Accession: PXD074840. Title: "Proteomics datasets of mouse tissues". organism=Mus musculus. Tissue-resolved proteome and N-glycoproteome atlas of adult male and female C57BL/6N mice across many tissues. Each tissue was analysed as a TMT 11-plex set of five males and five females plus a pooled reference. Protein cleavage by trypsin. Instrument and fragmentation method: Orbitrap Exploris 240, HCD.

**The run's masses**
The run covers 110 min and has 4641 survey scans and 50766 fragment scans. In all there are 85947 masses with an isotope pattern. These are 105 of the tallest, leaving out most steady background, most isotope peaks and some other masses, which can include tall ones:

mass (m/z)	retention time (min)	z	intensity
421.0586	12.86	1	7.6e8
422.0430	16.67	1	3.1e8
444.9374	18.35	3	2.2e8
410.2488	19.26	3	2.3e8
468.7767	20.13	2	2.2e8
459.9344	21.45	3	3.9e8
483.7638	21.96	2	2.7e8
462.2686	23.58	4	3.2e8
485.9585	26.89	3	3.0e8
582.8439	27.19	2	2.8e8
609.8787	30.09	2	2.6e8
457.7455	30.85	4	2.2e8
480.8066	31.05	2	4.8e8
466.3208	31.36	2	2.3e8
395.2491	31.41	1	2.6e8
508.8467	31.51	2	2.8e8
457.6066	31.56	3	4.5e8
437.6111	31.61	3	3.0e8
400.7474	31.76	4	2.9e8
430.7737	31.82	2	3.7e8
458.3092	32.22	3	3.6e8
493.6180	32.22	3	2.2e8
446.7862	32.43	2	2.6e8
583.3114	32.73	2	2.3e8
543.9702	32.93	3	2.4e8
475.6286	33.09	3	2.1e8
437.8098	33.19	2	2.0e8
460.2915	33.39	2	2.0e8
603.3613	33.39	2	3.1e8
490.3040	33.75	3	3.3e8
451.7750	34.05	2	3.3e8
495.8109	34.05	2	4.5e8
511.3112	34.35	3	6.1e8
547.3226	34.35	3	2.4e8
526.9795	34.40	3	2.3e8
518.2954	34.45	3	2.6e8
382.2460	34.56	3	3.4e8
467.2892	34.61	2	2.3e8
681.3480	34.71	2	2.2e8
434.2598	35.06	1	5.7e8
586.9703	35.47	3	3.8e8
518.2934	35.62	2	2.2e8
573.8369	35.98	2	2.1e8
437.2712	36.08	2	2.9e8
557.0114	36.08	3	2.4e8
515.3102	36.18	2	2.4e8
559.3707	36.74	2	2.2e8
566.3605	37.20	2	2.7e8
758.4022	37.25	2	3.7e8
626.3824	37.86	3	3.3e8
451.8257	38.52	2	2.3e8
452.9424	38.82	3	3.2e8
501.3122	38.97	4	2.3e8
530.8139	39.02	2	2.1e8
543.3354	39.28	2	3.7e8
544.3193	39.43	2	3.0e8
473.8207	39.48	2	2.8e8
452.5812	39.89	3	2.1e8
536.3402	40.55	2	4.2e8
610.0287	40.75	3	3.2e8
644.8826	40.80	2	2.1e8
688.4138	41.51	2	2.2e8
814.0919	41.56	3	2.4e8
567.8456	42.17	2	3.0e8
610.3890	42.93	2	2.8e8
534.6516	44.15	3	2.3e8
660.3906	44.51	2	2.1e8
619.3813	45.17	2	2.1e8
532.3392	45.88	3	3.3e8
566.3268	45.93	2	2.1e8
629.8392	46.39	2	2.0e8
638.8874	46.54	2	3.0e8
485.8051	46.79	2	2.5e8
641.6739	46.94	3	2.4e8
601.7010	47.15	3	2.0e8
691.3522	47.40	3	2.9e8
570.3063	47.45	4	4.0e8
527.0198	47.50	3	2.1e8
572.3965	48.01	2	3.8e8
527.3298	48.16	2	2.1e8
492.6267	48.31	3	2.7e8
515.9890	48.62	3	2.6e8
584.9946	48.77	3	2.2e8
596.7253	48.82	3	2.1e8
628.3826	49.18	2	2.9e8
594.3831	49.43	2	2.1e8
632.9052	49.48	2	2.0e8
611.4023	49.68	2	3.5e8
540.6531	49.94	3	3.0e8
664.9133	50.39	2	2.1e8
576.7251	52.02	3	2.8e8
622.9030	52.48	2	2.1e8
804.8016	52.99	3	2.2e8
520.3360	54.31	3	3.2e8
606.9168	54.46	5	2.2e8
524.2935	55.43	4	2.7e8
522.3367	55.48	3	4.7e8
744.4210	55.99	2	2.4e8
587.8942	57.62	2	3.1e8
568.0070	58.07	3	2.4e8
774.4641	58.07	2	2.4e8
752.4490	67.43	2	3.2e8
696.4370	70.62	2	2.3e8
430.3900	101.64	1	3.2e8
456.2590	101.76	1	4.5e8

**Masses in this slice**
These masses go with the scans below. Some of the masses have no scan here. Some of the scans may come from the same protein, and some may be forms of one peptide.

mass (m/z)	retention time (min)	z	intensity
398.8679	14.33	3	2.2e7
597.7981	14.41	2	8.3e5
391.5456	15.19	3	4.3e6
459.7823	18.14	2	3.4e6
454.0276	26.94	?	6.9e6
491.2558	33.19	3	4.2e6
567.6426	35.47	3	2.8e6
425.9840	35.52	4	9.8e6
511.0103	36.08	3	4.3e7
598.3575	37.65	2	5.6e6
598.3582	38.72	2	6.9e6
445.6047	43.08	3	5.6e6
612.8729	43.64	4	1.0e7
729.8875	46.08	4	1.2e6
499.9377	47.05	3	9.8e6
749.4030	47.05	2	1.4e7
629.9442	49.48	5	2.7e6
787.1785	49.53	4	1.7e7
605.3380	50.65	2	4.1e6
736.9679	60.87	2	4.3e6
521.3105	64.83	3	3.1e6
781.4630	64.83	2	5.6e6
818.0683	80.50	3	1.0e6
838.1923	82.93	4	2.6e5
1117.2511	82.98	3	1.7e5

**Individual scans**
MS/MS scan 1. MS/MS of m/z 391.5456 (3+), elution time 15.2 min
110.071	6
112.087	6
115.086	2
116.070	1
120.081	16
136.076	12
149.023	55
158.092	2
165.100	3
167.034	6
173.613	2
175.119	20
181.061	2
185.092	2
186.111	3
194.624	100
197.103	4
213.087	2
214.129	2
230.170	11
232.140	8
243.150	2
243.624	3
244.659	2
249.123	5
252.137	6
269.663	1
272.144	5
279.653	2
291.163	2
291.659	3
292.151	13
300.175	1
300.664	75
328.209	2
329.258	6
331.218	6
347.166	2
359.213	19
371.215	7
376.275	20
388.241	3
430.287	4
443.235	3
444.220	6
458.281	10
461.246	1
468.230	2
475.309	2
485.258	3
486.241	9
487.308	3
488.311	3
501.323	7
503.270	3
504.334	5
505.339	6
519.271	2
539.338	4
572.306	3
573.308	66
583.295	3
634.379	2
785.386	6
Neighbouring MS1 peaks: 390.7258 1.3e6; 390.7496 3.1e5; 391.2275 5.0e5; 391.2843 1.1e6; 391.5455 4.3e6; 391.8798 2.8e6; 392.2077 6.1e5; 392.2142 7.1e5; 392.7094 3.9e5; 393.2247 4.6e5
Leading candidate: (+229.16)-EVDPDGRR (prob. 99%)
Source protein: Dynamin-1-like protein (Dnm1l, Q8K1M6)
Peak annotations: 112.087 -> immonium R-NH3, 158.092 -> y1-NH3, 175.119 -> y1, 185.092 -> int DP-CO, 186.111 -> y3-NH3++, 194.624 -> y3++, 213.087 -> int DP, 214.129 -> int GR, 230.170 -> tag ion, 243.624 -> y4-NH3++, 252.137 -> y4++, 272.144 -> y7+++, 291.659 -> y5-H2O++, 292.151 -> y5-NH3++, 300.664 -> y5++, 331.218 -> y2, 359.213 -> b1, 371.215 -> y3-NH3, 388.241 -> y3, 430.287 -> a2, 458.281 -> b2, 485.258 -> y4-H2O, 486.241 -> y4-NH3, 503.270 -> y4, 573.308 -> b3, 583.295 -> y5-NH3, 785.386 -> b5

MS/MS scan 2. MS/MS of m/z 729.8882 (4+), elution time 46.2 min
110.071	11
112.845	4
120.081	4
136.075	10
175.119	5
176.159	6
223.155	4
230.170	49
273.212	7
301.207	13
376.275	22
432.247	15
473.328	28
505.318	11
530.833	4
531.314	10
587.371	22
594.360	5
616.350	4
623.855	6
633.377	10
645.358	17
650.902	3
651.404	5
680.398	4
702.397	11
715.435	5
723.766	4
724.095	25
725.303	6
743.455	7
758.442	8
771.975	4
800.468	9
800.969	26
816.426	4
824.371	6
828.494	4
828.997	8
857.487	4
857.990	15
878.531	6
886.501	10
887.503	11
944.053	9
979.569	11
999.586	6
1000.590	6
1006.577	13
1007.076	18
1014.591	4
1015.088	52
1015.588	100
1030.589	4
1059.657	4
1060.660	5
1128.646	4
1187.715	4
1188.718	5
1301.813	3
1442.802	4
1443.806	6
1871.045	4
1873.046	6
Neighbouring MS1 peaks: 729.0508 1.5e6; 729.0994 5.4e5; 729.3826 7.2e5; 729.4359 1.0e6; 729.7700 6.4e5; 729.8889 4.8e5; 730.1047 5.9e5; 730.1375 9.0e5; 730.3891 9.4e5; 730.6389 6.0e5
Leading candidate: HIDC(+57.02)AQVYQNEK(+229.16)EVGVALQEK(+229.16) (prob. 90%)
Source protein: Aldo-keto reductase family 1 member B1 (Akr1b1, P45376)
Peak annotations: 110.071 -> immonium H, 136.075 -> immonium Y, 223.155 -> a2, 230.170 -> tag ion, 376.275 -> y1, 505.318 -> y2, 616.350 -> y3-NH3, 633.377 -> y3, 725.303 -> b6, 800.468 -> y5-NH3, 824.371 -> b7

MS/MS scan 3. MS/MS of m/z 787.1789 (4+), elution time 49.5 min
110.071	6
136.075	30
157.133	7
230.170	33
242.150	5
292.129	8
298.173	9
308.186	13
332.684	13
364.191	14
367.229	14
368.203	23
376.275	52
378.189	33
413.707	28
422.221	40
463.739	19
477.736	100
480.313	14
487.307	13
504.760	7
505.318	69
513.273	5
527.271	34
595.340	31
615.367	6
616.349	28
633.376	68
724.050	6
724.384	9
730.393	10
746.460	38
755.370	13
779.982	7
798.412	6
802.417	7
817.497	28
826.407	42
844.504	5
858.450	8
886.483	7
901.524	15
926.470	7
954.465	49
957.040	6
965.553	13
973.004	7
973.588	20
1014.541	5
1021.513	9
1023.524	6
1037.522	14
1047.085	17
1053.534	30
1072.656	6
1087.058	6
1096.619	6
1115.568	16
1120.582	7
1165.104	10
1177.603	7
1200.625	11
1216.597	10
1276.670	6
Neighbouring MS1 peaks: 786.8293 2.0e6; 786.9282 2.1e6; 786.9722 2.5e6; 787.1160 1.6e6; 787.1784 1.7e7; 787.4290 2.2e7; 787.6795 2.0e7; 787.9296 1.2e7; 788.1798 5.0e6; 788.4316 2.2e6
Compared with scan 2, the neutral mass is about 229.16 Da heavier. Shared peaks include scan 2's y1, y2 and y3. Shifted by that mass: that scan's b6 to 954.465, b7 to 1053.534.
Leading candidate: (+229.16)-HIDC(+57.02)AQVYQNEK(+229.16)EVGVALQEK(+229.16) (prob. 99%)
Source protein: Aldo-keto reductase family 1 member B1 (Akr1b1, P45376)
Peak annotations: 110.071 -> immonium H, 136.075 -> immonium Y, 230.170 -> tag ion, 242.150 -> int LQ, 292.129 -> int YQ, 298.173 -> b3++, 308.186 -> y3-H2O++, 367.229 -> b1, 376.275 -> y1, 378.189 -> b4++, 413.707 -> b5++, 477.736 -> b6++, 480.313 -> b2, 487.307 -> y2-H2O, 505.318 -> y2, 527.271 -> b7++, 595.340 -> b3, 615.367 -> y3-H2O, 616.349 -> y3-NH3, 633.376 -> y3, 730.393 -> int NEK(+229.16)E, 746.460 -> y4, 755.370 -> b4, 779.982 -> y10++, 798.412 -> a5, 817.497 -> y5, 826.407 -> b5, 844.504 -> y11++, 901.524 -> y12++, 926.470 -> a6, 954.465 -> b6, 957.040 -> y13-NH3++, 965.553 -> y13++, 973.004 -> b12++, 973.588 -> y7, 1037.522 -> b13++, 1047.085 -> y14++, 1053.534 -> b7, 1072.656 -> y8, 1087.058 -> b14++, 1096.619 -> y15++, 1115.568 -> b15++, 1165.104 -> b16++, 1200.625 -> b17++, 1216.597 -> b8

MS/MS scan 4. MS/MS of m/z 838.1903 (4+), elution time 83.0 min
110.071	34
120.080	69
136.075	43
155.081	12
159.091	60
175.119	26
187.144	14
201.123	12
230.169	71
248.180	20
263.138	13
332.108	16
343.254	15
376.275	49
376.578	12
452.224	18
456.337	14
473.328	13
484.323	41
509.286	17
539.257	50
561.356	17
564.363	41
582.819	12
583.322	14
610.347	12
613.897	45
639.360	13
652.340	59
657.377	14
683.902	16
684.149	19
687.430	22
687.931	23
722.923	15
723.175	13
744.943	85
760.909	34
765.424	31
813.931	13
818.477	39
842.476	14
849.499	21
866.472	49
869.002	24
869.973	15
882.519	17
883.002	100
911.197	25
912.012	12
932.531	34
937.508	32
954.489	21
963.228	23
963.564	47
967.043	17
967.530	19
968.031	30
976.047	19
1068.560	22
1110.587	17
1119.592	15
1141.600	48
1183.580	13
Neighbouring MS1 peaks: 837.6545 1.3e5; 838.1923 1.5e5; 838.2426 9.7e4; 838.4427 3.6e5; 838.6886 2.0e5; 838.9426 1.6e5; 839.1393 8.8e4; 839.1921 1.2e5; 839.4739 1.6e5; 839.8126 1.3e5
Leading candidate: (+229.16)-IAENLK(+229.16)VFDFEVSSEDMATLLSYNR (prob. 99%)
Source protein: Aldo-keto reductase family 1 member B1 (Akr1b1, P45376)
Peak annotations: 120.080 -> immonium F, 136.075 -> immonium Y, 175.119 -> y1, 201.123 -> int LS, 230.169 -> tag ion, 332.108 -> int SED, 343.254 -> b1, 452.224 -> y3, 539.257 -> y4, 564.363 -> b6++, 613.897 -> b7++, 639.360 -> b4-H2O, 652.340 -> y5, 657.377 -> b4, 687.430 -> b8++, 687.931 -> b8++ isotope, 744.943 -> b9++, 765.424 -> y6, 818.477 -> b10++, 866.472 -> y7, 883.002 -> b11++, 932.531 -> b12++, 937.508 -> y8, 967.043 -> b13-H2O++, 967.530 -> b13-NH3++, 968.031 -> b13-NH3++ isotope, 976.047 -> b13++, 1141.600 -> b16++, 1183.580 -> y10

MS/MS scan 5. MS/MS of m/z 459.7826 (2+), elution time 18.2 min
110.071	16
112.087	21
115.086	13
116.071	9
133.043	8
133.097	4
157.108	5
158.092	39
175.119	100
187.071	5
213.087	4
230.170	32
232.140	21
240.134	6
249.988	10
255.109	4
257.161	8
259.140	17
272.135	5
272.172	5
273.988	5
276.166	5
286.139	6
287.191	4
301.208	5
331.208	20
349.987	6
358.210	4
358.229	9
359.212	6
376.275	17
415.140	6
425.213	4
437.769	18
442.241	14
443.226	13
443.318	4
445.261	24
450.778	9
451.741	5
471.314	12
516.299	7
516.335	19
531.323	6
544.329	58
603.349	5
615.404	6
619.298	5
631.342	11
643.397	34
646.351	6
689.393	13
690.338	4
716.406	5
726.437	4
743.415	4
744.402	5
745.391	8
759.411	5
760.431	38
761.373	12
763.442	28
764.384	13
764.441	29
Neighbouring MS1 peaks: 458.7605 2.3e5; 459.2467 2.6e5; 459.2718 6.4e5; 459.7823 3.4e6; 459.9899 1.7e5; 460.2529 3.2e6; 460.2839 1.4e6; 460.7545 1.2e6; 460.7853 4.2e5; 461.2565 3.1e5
Leading candidate: (+229.16)-GTGVVTR (prob. 95%)
Source protein: Dynamin-1-like protein (Dnm1l, Q8K1M6)
Peak annotations: 112.087 -> immonium R-NH3, 157.108 -> y1-H2O, 158.092 -> y1-NH3, 175.119 -> y1, 230.170 -> tag ion, 257.161 -> y5-H2O++, 259.140 -> y2-NH3, 276.166 -> y2, 287.191 -> b1, 358.210 -> y3-NH3, 445.261 -> b3, 450.778 -> precursor-H2O++, 516.335 -> a4, 531.323 -> y5, 544.329 -> b4, 615.404 -> a5, 643.397 -> b5, 726.437 -> b6-H2O

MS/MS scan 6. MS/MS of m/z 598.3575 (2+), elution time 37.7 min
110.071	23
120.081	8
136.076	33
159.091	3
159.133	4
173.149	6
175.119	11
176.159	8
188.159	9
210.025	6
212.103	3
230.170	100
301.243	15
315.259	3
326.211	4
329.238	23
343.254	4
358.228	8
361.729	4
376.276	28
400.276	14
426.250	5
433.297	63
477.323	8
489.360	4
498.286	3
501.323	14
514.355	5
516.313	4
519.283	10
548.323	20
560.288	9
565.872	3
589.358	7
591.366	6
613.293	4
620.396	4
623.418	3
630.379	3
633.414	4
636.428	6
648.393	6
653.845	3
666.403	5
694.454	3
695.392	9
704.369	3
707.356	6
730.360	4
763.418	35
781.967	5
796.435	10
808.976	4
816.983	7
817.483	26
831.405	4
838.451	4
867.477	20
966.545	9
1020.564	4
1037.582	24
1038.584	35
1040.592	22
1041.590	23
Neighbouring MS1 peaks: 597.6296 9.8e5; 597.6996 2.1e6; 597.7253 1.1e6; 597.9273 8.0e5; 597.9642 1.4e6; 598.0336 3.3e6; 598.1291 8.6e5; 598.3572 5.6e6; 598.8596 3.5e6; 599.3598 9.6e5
Leading candidate: (+229.16)-VATFN(+0.98)GK(+229.16) (prob. 99%)
Source protein: Organic anion transporter 3 (Slc22a8, O88909)
Peak annotations: 120.081 -> immonium F, 230.170 -> tag ion, 301.243 -> a1, 329.238 -> b1, 376.276 -> y1, 400.276 -> b2, 433.297 -> y2, 501.323 -> b3, 548.323 -> y3, 589.358 -> precursor-H2O++, 620.396 -> a4, 630.379 -> b4-H2O, 648.393 -> b4, 695.392 -> y4, 763.418 -> b5, 796.435 -> y5, 867.477 -> y6

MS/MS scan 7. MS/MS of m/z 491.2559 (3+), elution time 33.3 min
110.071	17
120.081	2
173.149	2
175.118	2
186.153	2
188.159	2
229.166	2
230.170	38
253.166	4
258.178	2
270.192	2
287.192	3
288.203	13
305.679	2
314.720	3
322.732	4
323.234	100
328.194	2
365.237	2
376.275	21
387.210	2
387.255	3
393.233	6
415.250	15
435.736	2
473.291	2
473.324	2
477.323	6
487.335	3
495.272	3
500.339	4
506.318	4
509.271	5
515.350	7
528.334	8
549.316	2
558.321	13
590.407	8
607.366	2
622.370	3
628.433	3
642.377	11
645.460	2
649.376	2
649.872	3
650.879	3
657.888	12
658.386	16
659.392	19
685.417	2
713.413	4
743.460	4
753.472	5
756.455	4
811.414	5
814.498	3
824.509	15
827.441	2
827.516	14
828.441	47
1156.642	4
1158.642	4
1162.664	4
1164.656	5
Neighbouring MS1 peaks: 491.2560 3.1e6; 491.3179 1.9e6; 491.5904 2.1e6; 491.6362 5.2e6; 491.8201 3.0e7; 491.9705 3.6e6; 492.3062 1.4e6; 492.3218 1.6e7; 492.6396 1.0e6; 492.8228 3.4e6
Leading candidate: HK(+229.16)DYPFHAEV (prob. 25%)
Source protein: Aldo-keto reductase family 1 member B1 (Akr1b1, P45376), if the peptide is right
Peak annotations: 110.071 -> immonium H, 120.081 -> immonium F, 230.170 -> tag ion, 305.679 -> b3++, 387.210 -> b4++, 435.736 -> b5++, 477.323 -> b2-H2O, 509.271 -> b6++

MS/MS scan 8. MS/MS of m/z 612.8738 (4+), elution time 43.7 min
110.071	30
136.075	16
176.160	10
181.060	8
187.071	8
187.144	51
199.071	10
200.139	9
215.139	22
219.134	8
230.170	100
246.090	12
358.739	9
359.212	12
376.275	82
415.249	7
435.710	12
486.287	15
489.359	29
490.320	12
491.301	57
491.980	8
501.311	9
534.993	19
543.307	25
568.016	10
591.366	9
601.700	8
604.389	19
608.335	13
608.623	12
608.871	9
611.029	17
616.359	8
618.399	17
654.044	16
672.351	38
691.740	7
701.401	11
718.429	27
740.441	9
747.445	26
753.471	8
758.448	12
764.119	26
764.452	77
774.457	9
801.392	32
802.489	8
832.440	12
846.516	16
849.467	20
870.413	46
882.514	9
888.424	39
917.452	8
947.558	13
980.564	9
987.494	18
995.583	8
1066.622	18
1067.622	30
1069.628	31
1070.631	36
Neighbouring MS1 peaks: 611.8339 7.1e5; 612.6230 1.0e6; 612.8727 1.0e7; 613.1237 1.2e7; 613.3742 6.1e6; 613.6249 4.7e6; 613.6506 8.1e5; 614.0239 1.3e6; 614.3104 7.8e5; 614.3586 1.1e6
Leading candidate: (+229.16)-K(+229.16)EEGEK(+229.16)LTVEELK(+229.16) (prob. 98%)
Source protein: Organic anion transporter 3 (Slc22a8, O88909)
Peak annotations: 230.170 -> tag ion, 358.739 -> b2++, 376.275 -> y1, 415.249 -> y5-NH3++, 489.359 -> y2, 501.311 -> b7+++, 534.993 -> b8+++, 568.016 -> b9+++, 611.029 -> b10+++, 618.399 -> y3, 654.044 -> b11+++, 691.740 -> b12+++, 747.445 -> y4, 802.489 -> y10++, 846.516 -> y5, 947.558 -> y6, 980.564 -> b11++
Probably mixed in: (+229.16)-ANAGEESVMNLDK(+229.16) (3+), giving 486.287 -> b3, 491.301 -> y2, 543.307 -> b4, 604.389 -> y3, 672.351 -> b5, 718.429 -> y4, 801.392 -> b6, 849.467 -> y5, 888.424 -> b7, 987.494 -> b8

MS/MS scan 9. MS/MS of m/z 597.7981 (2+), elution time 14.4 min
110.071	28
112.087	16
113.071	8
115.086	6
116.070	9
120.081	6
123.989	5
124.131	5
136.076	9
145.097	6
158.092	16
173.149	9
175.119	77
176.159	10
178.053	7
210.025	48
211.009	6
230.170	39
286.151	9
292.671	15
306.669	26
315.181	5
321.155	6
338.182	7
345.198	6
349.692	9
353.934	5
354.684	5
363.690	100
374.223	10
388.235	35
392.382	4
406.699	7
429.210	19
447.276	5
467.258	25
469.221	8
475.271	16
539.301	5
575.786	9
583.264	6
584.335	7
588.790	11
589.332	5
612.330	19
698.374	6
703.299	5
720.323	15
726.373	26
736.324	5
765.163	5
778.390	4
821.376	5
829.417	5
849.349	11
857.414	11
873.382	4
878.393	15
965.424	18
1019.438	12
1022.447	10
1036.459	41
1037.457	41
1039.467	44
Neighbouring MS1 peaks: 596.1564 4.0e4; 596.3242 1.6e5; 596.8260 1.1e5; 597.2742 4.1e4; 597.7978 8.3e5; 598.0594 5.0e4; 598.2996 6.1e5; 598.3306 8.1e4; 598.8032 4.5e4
Leading candidate: (+229.16)-SGTHNMYR (prob. 99%)
Source protein: Large ribosomal subunit protein eL20 (Rpl18a, P62717)
Peak annotations: 110.071 -> immonium H, 112.087 -> immonium R-NH3, 136.076 -> immonium Y, 158.092 -> y1-NH3, 175.119 -> y1, 230.170 -> tag ion, 306.669 -> b4++, 321.155 -> y2-NH3, 338.182 -> y2, 354.684 -> b5-H2O++, 363.690 -> b5++, 374.223 -> b2, 429.210 -> b6++, 447.276 -> a3, 469.221 -> y3, 475.271 -> b3, 583.264 -> y4, 584.335 -> a4, 588.790 -> precursor-H2O++, 612.330 -> b4, 698.374 -> a5, 703.299 -> y5-NH3, 720.323 -> y5, 726.373 -> b5, 821.376 -> y6, 829.417 -> a6, 857.414 -> b6, 878.393 -> y7

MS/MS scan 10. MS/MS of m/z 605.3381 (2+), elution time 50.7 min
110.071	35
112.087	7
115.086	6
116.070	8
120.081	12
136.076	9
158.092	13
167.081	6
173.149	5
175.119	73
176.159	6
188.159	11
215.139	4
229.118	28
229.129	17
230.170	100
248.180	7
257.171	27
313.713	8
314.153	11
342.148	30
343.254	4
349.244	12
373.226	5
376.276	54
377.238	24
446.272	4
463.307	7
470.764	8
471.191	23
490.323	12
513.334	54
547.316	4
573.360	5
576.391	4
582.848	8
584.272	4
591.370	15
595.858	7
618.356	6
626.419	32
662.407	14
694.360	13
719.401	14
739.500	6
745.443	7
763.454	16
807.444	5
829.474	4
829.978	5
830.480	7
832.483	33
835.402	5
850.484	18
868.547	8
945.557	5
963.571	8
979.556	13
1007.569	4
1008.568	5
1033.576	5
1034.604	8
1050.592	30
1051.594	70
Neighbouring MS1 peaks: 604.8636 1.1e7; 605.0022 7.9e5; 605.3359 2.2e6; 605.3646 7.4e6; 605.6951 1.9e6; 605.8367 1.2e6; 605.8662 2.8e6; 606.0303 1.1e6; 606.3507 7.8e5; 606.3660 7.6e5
Leading candidate: (+229.16)-TFSEILDR (prob. 60%)
Source protein: Organic anion transporter 3 (Slc22a8, O88909), if the peptide is right
Peak annotations: 112.087 -> immonium R-NH3, 120.081 -> immonium F, 158.092 -> y1-NH3, 175.119 -> y1, 230.170 -> tag ion, 547.316 -> b3-H2O, 694.360 -> b4, 807.444 -> b5
Probably mixed in: (+229.16)-FLTATSLAR (2+), giving 446.272 -> y4, 490.323 -> b2, 591.370 -> b3, 618.356 -> y6, 662.407 -> b4, 719.401 -> y7, 763.454 -> b5, 832.483 -> y8, 850.484 -> b6, 963.571 -> b7, 1034.604 -> b8

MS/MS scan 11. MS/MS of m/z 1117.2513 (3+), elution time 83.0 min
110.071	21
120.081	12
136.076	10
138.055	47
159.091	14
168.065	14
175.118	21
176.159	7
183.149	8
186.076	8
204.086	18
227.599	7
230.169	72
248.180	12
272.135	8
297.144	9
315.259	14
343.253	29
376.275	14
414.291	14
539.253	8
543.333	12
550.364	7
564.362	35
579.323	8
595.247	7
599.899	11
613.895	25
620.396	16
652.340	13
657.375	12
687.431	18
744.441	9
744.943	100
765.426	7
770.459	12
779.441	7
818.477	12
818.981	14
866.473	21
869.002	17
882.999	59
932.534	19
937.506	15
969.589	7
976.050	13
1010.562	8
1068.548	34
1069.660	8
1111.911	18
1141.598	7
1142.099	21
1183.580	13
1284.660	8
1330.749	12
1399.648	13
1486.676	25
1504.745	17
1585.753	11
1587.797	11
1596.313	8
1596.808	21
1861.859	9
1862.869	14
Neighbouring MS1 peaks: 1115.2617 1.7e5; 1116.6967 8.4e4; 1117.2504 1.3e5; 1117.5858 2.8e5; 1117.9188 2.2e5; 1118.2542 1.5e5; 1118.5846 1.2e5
The same neutral mass as scan 4, at another charge and at about the same time. The peaks in common include that scan's b16++, y1, y4, y5, y6, y7, y8 and y10.
Leading candidate: (+229.16)-IAENLK(+229.16)VFDFEVSSEDMATLLSYNR (prob. 99%)
Source protein: Aldo-keto reductase family 1 member B1 (Akr1b1, P45376)
Peak annotations: 120.081 -> immonium F, 136.076 -> immonium Y, 175.118 -> y1, 230.169 -> tag ion, 272.135 -> y2-NH3, 315.259 -> a1, 343.253 -> b1, 414.291 -> b2, 539.253 -> y4, 543.333 -> b3, 564.362 -> b6++, 613.895 -> b7++, 652.340 -> y5, 657.375 -> b4, 687.431 -> b8++, 744.943 -> b9++, 765.426 -> y6, 770.459 -> b5, 818.477 -> b10++, 818.981 -> b10++ isotope, 866.473 -> y7, 882.999 -> b11++, 932.534 -> b12++, 937.506 -> y8, 976.050 -> b13++, 1010.562 -> b14-H2O++, 1068.548 -> y9, 1141.598 -> b16++, 1183.580 -> y10, 1284.660 -> b19-NH3++, 1399.648 -> y12, 1486.676 -> y13, 1585.753 -> y14, 1861.859 -> y16, 1862.869 -> y16 isotope

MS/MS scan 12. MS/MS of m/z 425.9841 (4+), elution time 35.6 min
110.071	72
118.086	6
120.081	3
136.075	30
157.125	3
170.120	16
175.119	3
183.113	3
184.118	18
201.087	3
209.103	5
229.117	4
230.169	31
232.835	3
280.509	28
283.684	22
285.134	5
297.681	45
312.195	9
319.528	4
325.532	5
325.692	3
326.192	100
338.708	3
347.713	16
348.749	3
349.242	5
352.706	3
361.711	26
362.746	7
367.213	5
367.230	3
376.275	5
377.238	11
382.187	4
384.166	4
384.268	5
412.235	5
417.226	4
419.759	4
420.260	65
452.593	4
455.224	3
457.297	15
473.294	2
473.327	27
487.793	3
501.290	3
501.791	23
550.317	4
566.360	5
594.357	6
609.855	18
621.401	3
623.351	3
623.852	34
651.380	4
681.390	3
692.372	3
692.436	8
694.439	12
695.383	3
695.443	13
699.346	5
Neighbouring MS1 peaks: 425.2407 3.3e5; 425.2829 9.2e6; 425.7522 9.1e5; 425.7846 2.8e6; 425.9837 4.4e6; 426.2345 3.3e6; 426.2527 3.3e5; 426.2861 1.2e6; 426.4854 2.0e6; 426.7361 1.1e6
Leading candidate: (+229.16)-HK(+229.16)DYPFHAEV (prob. 99%)
Source protein: Aldo-keto reductase family 1 member B1 (Akr1b1, P45376)
Peak annotations: 110.071 -> immonium H, 118.086 -> y1, 120.081 -> immonium F, 136.075 -> immonium Y, 184.118 -> b1++, 229.117 -> y2-H2O, 230.169 -> tag ion, 280.509 -> b3+++, 362.746 -> b2++, 367.213 -> b5+++, 367.230 -> b1, 382.187 -> int PFH, 420.260 -> b3++, 455.224 -> y4, 501.791 -> b4++, 550.317 -> b5++, 623.852 -> b6++, 699.346 -> y6

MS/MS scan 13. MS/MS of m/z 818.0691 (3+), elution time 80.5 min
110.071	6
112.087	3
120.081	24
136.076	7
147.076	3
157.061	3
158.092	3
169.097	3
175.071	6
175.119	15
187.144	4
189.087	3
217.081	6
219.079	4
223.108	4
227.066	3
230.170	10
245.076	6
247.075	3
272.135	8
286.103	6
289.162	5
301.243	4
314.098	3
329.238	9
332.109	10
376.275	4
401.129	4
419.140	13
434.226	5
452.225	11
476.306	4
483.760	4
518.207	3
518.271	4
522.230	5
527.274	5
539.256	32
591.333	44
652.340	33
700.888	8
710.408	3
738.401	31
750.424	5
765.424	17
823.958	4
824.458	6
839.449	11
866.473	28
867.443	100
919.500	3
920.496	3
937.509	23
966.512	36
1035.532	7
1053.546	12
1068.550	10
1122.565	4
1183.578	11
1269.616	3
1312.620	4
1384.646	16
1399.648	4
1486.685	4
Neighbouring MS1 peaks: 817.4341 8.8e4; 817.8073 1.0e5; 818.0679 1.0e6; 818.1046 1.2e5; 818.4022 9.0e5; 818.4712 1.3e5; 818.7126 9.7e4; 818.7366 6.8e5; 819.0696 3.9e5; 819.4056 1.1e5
Relative to scan 11, the neutral mass is about 897.55 Da lighter. The peaks in common include scan 11's y5, y6, y7, y8, y9, y10, y12 and y13.
Leading candidate: (+229.16)-VFDFEVSSEDMATLLSYNR (prob. 99%)
Source protein: Aldo-keto reductase family 1 member B1 (Akr1b1, P45376)
Peak annotations: 112.087 -> immonium R-NH3, 120.081 -> immonium F, 136.076 -> immonium Y, 147.076 -> int SS-CO, 157.061 -> int SS-H2O, 158.092 -> y1-NH3, 175.071 -> int SS, 175.119 -> y1, 189.087 -> int SE-CO, 217.081 -> int SE, 219.079 -> int DM-CO, 227.066 -> int ED-H2O, 230.170 -> tag ion, 245.076 -> int ED, 247.075 -> int DM, 272.135 -> y2-NH3, 289.162 -> y2, 301.243 -> a1, 314.098 -> int SED-H2O, 329.238 -> b1, 332.109 -> int SED, 419.140 -> int SSED, 452.225 -> y3, 476.306 -> b2, 522.230 -> y4-NH3, 539.256 -> y4, 591.333 -> b3, 652.340 -> y5, 710.408 -> a4, 738.401 -> b4, 765.424 -> y6, 839.449 -> a5, 866.473 -> y7, 867.443 -> b5, 919.500 -> y8-H2O, 920.496 -> y8-H2O isotope, 937.509 -> y8, 966.512 -> b6, 1035.532 -> b7-H2O, 1053.546 -> b7, 1068.550 -> y9, 1122.565 -> b8-H2O, 1183.578 -> y10, 1269.616 -> b9, 1312.620 -> y11, 1384.646 -> b10, 1399.648 -> y12, 1486.685 -> y13

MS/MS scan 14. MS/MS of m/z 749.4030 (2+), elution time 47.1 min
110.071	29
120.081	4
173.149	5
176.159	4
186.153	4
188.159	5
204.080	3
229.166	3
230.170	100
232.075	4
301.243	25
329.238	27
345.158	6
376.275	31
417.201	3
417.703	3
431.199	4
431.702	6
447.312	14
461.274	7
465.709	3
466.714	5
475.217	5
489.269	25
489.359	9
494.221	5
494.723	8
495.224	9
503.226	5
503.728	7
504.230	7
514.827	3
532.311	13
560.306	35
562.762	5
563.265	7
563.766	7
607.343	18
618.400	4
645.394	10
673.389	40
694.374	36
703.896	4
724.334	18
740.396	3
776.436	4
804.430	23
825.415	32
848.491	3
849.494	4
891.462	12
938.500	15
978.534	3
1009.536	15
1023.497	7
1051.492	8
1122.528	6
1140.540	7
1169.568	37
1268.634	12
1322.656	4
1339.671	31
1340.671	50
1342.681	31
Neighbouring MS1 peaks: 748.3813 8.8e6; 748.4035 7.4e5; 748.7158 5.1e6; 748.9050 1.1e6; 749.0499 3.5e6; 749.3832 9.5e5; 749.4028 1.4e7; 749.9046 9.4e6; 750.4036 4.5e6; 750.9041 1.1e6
Leading candidate: (+229.16)-VC(+57.02)ALMSC(+57.02)AK(+229.16) (prob. 99%)
Source protein: Aldo-keto reductase family 1 member B1 (Akr1b1, P45376)
Peak annotations: 204.080 -> int C(+57.02)A-CO, 230.170 -> tag ion, 232.075 -> int C(+57.02)A, 301.243 -> a1, 329.238 -> b1, 345.158 -> int C(+57.02)AL, 376.275 -> y1, 447.312 -> y2, 461.274 -> a2, 489.269 -> b2, 532.311 -> a3, 560.306 -> b3, 607.343 -> y3, 645.394 -> a4, 673.389 -> b4, 694.374 -> y4, 740.396 -> precursor-H2O++, 776.436 -> a5, 804.430 -> b5, 825.415 -> y5, 891.462 -> b6, 938.500 -> y6, 1009.536 -> y7, 1023.497 -> a7, 1051.492 -> b7, 1122.528 -> b8, 1169.568 -> y8

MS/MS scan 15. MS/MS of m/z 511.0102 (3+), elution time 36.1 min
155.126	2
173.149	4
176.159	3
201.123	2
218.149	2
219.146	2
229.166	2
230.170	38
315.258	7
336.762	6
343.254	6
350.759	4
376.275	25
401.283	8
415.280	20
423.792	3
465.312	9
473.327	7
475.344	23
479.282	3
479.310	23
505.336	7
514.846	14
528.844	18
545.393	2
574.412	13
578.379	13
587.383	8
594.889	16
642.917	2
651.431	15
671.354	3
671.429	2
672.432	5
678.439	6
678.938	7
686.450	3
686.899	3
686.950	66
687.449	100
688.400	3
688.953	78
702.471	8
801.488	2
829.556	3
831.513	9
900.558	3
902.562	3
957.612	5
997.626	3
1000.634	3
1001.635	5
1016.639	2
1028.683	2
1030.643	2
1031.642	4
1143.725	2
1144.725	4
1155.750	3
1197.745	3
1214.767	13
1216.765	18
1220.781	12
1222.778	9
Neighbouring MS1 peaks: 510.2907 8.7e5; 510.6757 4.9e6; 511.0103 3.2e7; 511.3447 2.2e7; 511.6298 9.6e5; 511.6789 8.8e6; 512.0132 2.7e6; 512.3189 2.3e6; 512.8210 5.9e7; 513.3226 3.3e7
Leading candidate: (+229.16)-LK(+229.16)EQVVK(+229.16) (prob. 99%)
Source protein: Aldo-keto reductase family 1 member B1 (Akr1b1, P45376)
Peak annotations: 230.170 -> tag ion, 315.258 -> a1, 343.254 -> b1, 350.759 -> b2++, 376.275 -> y1, 415.280 -> b3++, 475.344 -> y2, 479.310 -> b4++, 505.336 -> precursor-NH3+++, 528.844 -> b5++, 574.412 -> y3, 578.379 -> b6++, 594.889 -> y6++, 702.471 -> y4, 829.556 -> b3, 831.513 -> y5, 957.612 -> b4, 1155.750 -> b6

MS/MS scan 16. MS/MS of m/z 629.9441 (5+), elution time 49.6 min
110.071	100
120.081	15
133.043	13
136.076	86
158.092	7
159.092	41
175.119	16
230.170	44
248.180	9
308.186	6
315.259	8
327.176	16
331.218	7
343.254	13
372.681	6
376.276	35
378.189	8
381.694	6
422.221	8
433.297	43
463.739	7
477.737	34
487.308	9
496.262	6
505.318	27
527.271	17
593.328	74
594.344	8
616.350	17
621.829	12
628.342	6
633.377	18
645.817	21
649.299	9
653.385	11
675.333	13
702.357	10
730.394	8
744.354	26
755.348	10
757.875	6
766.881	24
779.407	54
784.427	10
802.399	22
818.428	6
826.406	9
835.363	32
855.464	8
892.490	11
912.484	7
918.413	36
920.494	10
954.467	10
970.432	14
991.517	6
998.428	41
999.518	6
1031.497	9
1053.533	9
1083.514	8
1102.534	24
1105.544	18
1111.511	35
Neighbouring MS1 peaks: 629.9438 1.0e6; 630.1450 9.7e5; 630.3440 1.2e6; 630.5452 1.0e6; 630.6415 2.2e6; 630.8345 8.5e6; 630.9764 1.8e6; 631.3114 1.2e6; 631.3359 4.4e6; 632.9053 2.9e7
Same neutral mass as scan 3, in a different charge state and at about the same time. Recurring here: scan 3's b5, b6, b6++, b7, b7++, y1, y2 and y3.
Leading candidate: (+229.16)-HIDC(+57.02)AQVYQNEK(+229.16)EVGVALQEK(+229.16) (prob. 90%)
Source protein: Aldo-keto reductase family 1 member B1 (Akr1b1, P45376)
Peak annotations: 110.071 -> immonium H, 133.043 -> immonium C(cam), 136.076 -> immonium Y, 230.170 -> tag ion, 308.186 -> y3-H2O++, 376.276 -> y1, 378.189 -> b4++, 477.737 -> b6++, 487.308 -> y2-H2O, 505.318 -> y2, 527.271 -> b7++, 616.350 -> y3-NH3, 633.377 -> y3, 730.394 -> int NEK(+229.16)E, 826.406 -> b5, 954.467 -> b6, 1053.533 -> b7
Probably mixed in: (+229.16)-TPSC(+57.02)C(+57.02)YLWC(+57.02)GK(+229.16) (3+), giving 433.297 -> y2, 593.328 -> y3, 675.333 -> b4, 779.407 -> y4, 835.363 -> b5, 892.490 -> y5, 998.428 -> b6, 1111.511 -> b7

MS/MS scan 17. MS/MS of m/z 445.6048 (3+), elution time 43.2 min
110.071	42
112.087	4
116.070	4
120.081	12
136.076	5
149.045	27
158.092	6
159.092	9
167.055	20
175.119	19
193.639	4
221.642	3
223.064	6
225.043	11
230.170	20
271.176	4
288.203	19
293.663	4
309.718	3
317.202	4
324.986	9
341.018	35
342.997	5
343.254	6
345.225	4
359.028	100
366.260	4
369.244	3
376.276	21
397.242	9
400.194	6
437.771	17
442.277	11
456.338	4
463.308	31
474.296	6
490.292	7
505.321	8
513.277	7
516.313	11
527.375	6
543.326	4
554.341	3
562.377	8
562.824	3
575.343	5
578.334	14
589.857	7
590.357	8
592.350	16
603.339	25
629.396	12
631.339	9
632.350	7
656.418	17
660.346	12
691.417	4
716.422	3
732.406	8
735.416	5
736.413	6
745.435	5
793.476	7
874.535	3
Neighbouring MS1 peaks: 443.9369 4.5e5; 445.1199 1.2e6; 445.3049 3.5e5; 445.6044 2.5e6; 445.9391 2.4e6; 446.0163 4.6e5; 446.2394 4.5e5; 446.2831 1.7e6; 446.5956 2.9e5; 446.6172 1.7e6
Leading candidate: RQDLFIVSK(+229.16) (prob. 90%)
Source protein: Aldo-keto reductase family 1 member B1 (Akr1b1, P45376)
Peak annotations: 112.087 -> immonium R-NH3, 120.081 -> immonium F, 230.170 -> tag ion, 376.276 -> y1, 400.194 -> b3, 463.308 -> y2, 513.277 -> b4, 562.377 -> y3, 589.857 -> y8++, 590.357 -> y8++ isotope, 632.350 -> a5, 660.346 -> b5

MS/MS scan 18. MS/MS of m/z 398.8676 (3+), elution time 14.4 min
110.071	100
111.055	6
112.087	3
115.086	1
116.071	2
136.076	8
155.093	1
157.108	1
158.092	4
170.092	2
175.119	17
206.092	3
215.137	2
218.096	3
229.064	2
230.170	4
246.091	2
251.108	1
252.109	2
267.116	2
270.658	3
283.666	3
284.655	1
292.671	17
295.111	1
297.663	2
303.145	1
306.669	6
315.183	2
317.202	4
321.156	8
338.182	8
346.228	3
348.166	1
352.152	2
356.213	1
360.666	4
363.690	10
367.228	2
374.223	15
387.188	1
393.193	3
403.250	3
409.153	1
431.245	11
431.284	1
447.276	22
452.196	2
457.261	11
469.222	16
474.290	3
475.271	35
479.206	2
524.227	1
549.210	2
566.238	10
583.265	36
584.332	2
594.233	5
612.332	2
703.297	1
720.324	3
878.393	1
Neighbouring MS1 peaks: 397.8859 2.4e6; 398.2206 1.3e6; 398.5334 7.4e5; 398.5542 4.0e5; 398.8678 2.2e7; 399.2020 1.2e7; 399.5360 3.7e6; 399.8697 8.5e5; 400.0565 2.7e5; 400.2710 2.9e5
The same neutral mass as scan 9, at another charge and at about the same time. Recurring here: that scan's b4++, b5++, y1, y2, y3, y4, y5 and y7.
Leading candidate: (+229.16)-SGTHNMYR (prob. 99%)
Source protein: Large ribosomal subunit protein eL20 (Rpl18a, P62717)
Peak annotations: 110.071 -> immonium H, 112.087 -> immonium R-NH3, 136.076 -> immonium Y, 157.108 -> y1-H2O, 158.092 -> y1-NH3, 175.119 -> y1, 218.096 -> int NM-CO, 230.170 -> tag ion, 246.091 -> int NM, 252.109 -> int HN, 267.116 -> int MY-CO, 295.111 -> int MY, 297.663 -> b4-H2O++, 306.669 -> b4++, 317.202 -> b1, 321.156 -> y2-NH3, 338.182 -> y2, 346.228 -> a2, 352.152 -> y5-NH3++, 356.213 -> b2-H2O, 360.666 -> y5++, 363.690 -> b5++, 374.223 -> b2, 393.193 -> precursor-NH3+++, 409.153 -> int NMY, 447.276 -> a3, 452.196 -> y3-NH3, 457.261 -> b3-H2O, 469.222 -> y3, 475.271 -> b3, 566.238 -> y4-NH3, 583.265 -> y4, 584.332 -> a4, 612.332 -> b4, 703.297 -> y5-NH3, 720.324 -> y5, 878.393 -> y7

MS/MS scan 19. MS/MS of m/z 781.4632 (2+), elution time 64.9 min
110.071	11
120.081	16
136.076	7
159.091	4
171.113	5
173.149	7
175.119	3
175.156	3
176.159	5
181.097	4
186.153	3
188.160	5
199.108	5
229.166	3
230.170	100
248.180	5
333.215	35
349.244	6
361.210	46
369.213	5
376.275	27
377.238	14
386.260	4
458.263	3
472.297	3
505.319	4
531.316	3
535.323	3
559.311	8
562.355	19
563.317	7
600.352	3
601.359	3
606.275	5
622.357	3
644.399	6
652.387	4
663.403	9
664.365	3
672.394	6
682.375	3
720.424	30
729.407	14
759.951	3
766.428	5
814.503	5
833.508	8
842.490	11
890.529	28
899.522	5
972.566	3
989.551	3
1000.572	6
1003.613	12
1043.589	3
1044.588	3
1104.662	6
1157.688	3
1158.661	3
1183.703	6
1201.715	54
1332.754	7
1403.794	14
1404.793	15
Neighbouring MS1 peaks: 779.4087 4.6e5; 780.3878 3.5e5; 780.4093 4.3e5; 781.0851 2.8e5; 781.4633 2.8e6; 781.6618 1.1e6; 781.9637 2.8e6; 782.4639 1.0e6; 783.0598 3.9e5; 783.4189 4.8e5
Leading candidate: (+229.16)-MPTLGLGTWK(+229.16) (prob. 99%)
Source protein: Aldo-keto reductase family 1 member B1 (Akr1b1, P45376)
Peak annotations: 159.091 -> immonium W, 171.113 -> int LG, 181.097 -> int PT-H2O, 199.108 -> int PT, 230.170 -> tag ion, 333.215 -> a1, 361.210 -> b1, 369.213 -> int PTLG, 376.275 -> y1, 458.263 -> b2, 531.316 -> a3, 559.311 -> b3, 562.355 -> y2, 601.359 -> y9++, 644.399 -> a4, 663.403 -> y3, 672.394 -> b4, 720.424 -> y4, 833.508 -> y5, 890.529 -> y6, 899.522 -> b7, 1000.572 -> b8, 1003.613 -> y7, 1104.662 -> y8, 1183.703 -> y9-H2O, 1201.715 -> y9

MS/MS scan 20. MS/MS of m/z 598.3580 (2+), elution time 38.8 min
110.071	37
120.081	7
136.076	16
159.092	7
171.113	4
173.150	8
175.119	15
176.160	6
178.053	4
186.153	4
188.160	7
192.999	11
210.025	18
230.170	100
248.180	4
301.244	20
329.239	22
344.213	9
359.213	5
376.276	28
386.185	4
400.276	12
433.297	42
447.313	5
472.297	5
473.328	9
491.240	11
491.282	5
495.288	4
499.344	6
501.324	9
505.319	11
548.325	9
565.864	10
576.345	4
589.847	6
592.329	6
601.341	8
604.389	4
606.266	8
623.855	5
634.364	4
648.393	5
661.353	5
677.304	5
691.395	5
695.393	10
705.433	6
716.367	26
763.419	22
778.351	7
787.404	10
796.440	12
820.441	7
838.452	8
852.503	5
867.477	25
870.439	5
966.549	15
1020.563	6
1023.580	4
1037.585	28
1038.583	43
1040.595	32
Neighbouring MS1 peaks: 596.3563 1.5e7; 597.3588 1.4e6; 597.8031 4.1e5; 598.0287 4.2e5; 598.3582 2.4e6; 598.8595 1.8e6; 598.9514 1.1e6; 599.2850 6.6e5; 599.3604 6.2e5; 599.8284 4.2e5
Same precursor as scan 6. The peaks in common include scan 6's b4, b5, y1, y2, y3, y4, y5 and y6.
Leading candidate: (+229.16)-VATFN(+0.98)GK(+229.16) (prob. 99%)
Source protein: Organic anion transporter 3 (Slc22a8, O88909)
Peak annotations: 120.081 -> immonium F, 230.170 -> tag ion, 301.244 -> a1, 329.239 -> b1, 376.276 -> y1, 400.276 -> b2, 433.297 -> y2, 473.328 -> a3, 501.324 -> b3, 548.325 -> y3, 589.847 -> precursor-NH3++, 648.393 -> b4, 695.393 -> y4, 763.419 -> b5, 796.440 -> y5, 820.441 -> b6, 867.477 -> y6

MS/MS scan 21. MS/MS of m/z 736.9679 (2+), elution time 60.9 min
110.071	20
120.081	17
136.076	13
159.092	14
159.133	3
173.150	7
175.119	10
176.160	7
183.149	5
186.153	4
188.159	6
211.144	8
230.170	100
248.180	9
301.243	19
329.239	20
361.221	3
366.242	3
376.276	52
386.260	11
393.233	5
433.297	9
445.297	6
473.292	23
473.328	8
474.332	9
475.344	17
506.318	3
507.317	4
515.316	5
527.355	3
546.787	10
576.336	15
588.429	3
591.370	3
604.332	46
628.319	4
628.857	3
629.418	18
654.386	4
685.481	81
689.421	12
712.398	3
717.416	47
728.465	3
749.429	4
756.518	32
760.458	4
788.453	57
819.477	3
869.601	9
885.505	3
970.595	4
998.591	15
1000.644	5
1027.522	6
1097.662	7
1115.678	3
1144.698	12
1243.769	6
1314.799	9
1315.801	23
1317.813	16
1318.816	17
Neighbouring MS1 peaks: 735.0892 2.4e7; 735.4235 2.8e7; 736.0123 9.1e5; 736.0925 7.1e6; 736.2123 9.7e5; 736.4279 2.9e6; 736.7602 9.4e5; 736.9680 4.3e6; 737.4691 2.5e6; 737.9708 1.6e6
Leading candidate: (+229.16)-VGSMIAPLVK(+229.16) (prob. 99%)
Source protein: Organic anion transporter 3 (Slc22a8, O88909)
Peak annotations: 183.149 -> int PL-CO, 211.144 -> int PL, 230.170 -> tag ion, 301.243 -> a1, 329.239 -> b1, 376.276 -> y1, 386.260 -> b2, 445.297 -> a3, 473.292 -> b3, 475.344 -> y2, 576.336 -> a4, 588.429 -> y3, 604.332 -> b4, 685.481 -> y4, 689.421 -> a5, 717.416 -> b5, 756.518 -> y5, 760.458 -> a6, 788.453 -> b6, 869.601 -> y6, 885.505 -> b7, 970.595 -> a8, 998.591 -> b8, 1000.644 -> y7, 1097.662 -> b9, 1144.698 -> y9

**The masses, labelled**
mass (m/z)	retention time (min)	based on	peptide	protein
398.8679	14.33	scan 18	(+229.16)-SGTHNMYR	Rpl18a
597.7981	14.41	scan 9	(+229.16)-SGTHNMYR	Rpl18a
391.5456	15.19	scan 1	(+229.16)-EVDPDGRR	Dnm1l
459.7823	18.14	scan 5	(+229.16)-GTGVVTR	Dnm1l
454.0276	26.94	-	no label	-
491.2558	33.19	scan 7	HK(+229.16)DYPFHAEV (only a guess)	Akr1b1, if the peptide is right
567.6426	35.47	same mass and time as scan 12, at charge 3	(+229.16)-HK(+229.16)DYPFHAEV	Akr1b1
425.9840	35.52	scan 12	(+229.16)-HK(+229.16)DYPFHAEV	Akr1b1
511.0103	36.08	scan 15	(+229.16)-LK(+229.16)EQVVK(+229.16)	Akr1b1
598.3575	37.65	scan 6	(+229.16)-VATFN(+0.98)GK(+229.16)	Slc22a8
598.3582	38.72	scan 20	(+229.16)-VATFN(+0.98)GK(+229.16)	Slc22a8
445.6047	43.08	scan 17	RQDLFIVSK(+229.16)	Akr1b1
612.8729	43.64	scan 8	(+229.16)-K(+229.16)EEGEK(+229.16)LTVEELK(+229.16)	Slc22a8
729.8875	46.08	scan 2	HIDC(+57.02)AQVYQNEK(+229.16)EVGVALQEK(+229.16)	Akr1b1
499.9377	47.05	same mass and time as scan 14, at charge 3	(+229.16)-VC(+57.02)ALMSC(+57.02)AK(+229.16)	Akr1b1
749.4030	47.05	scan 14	(+229.16)-VC(+57.02)ALMSC(+57.02)AK(+229.16)	Akr1b1
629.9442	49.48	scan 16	(+229.16)-HIDC(+57.02)AQVYQNEK(+229.16)EVGVALQEK(+229.16)	Akr1b1
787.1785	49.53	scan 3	(+229.16)-HIDC(+57.02)AQVYQNEK(+229.16)EVGVALQEK(+229.16)	Akr1b1
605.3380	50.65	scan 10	(+229.16)-TFSEILDR (uncertain)	Slc22a8, if the peptide is right
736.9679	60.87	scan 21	(+229.16)-VGSMIAPLVK(+229.16)	Slc22a8
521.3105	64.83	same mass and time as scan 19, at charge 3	(+229.16)-MPTLGLGTWK(+229.16)	Akr1b1
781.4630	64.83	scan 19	(+229.16)-MPTLGLGTWK(+229.16)	Akr1b1
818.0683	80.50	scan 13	(+229.16)-VFDFEVSSEDMATLLSYNR	Akr1b1
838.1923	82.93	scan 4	(+229.16)-IAENLK(+229.16)VFDFEVSSEDMATLLSYNR	Akr1b1
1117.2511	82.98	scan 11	(+229.16)-IAENLK(+229.16)VFDFEVSSEDMATLLSYNR	Akr1b1

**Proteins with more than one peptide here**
- Scans 1 and 5: 2 peptides of Dynamin-1-like protein (Dnm1l, Q8K1M6). These scans cover residues 54-60 and 202-209 of its 736 residues.
- Scans 2, 3, 4, 11, 12, 13, 14, 15, 16, 17 and 19: 8 peptides of Aldo-keto reductase family 1 member B1 (Akr1b1, P45376). These scans cover residues 13-22, 42-78, 270-294 and 298-316 of its 316 residues. Scan 7 may belong here too.
- Scans 6, 8, 20 and 21: 3 peptides of Organic anion transporter 3 (Slc22a8, O88909). These scans cover residues 279-298 and 455-464 of its 537 residues. Scan 10 may belong here too.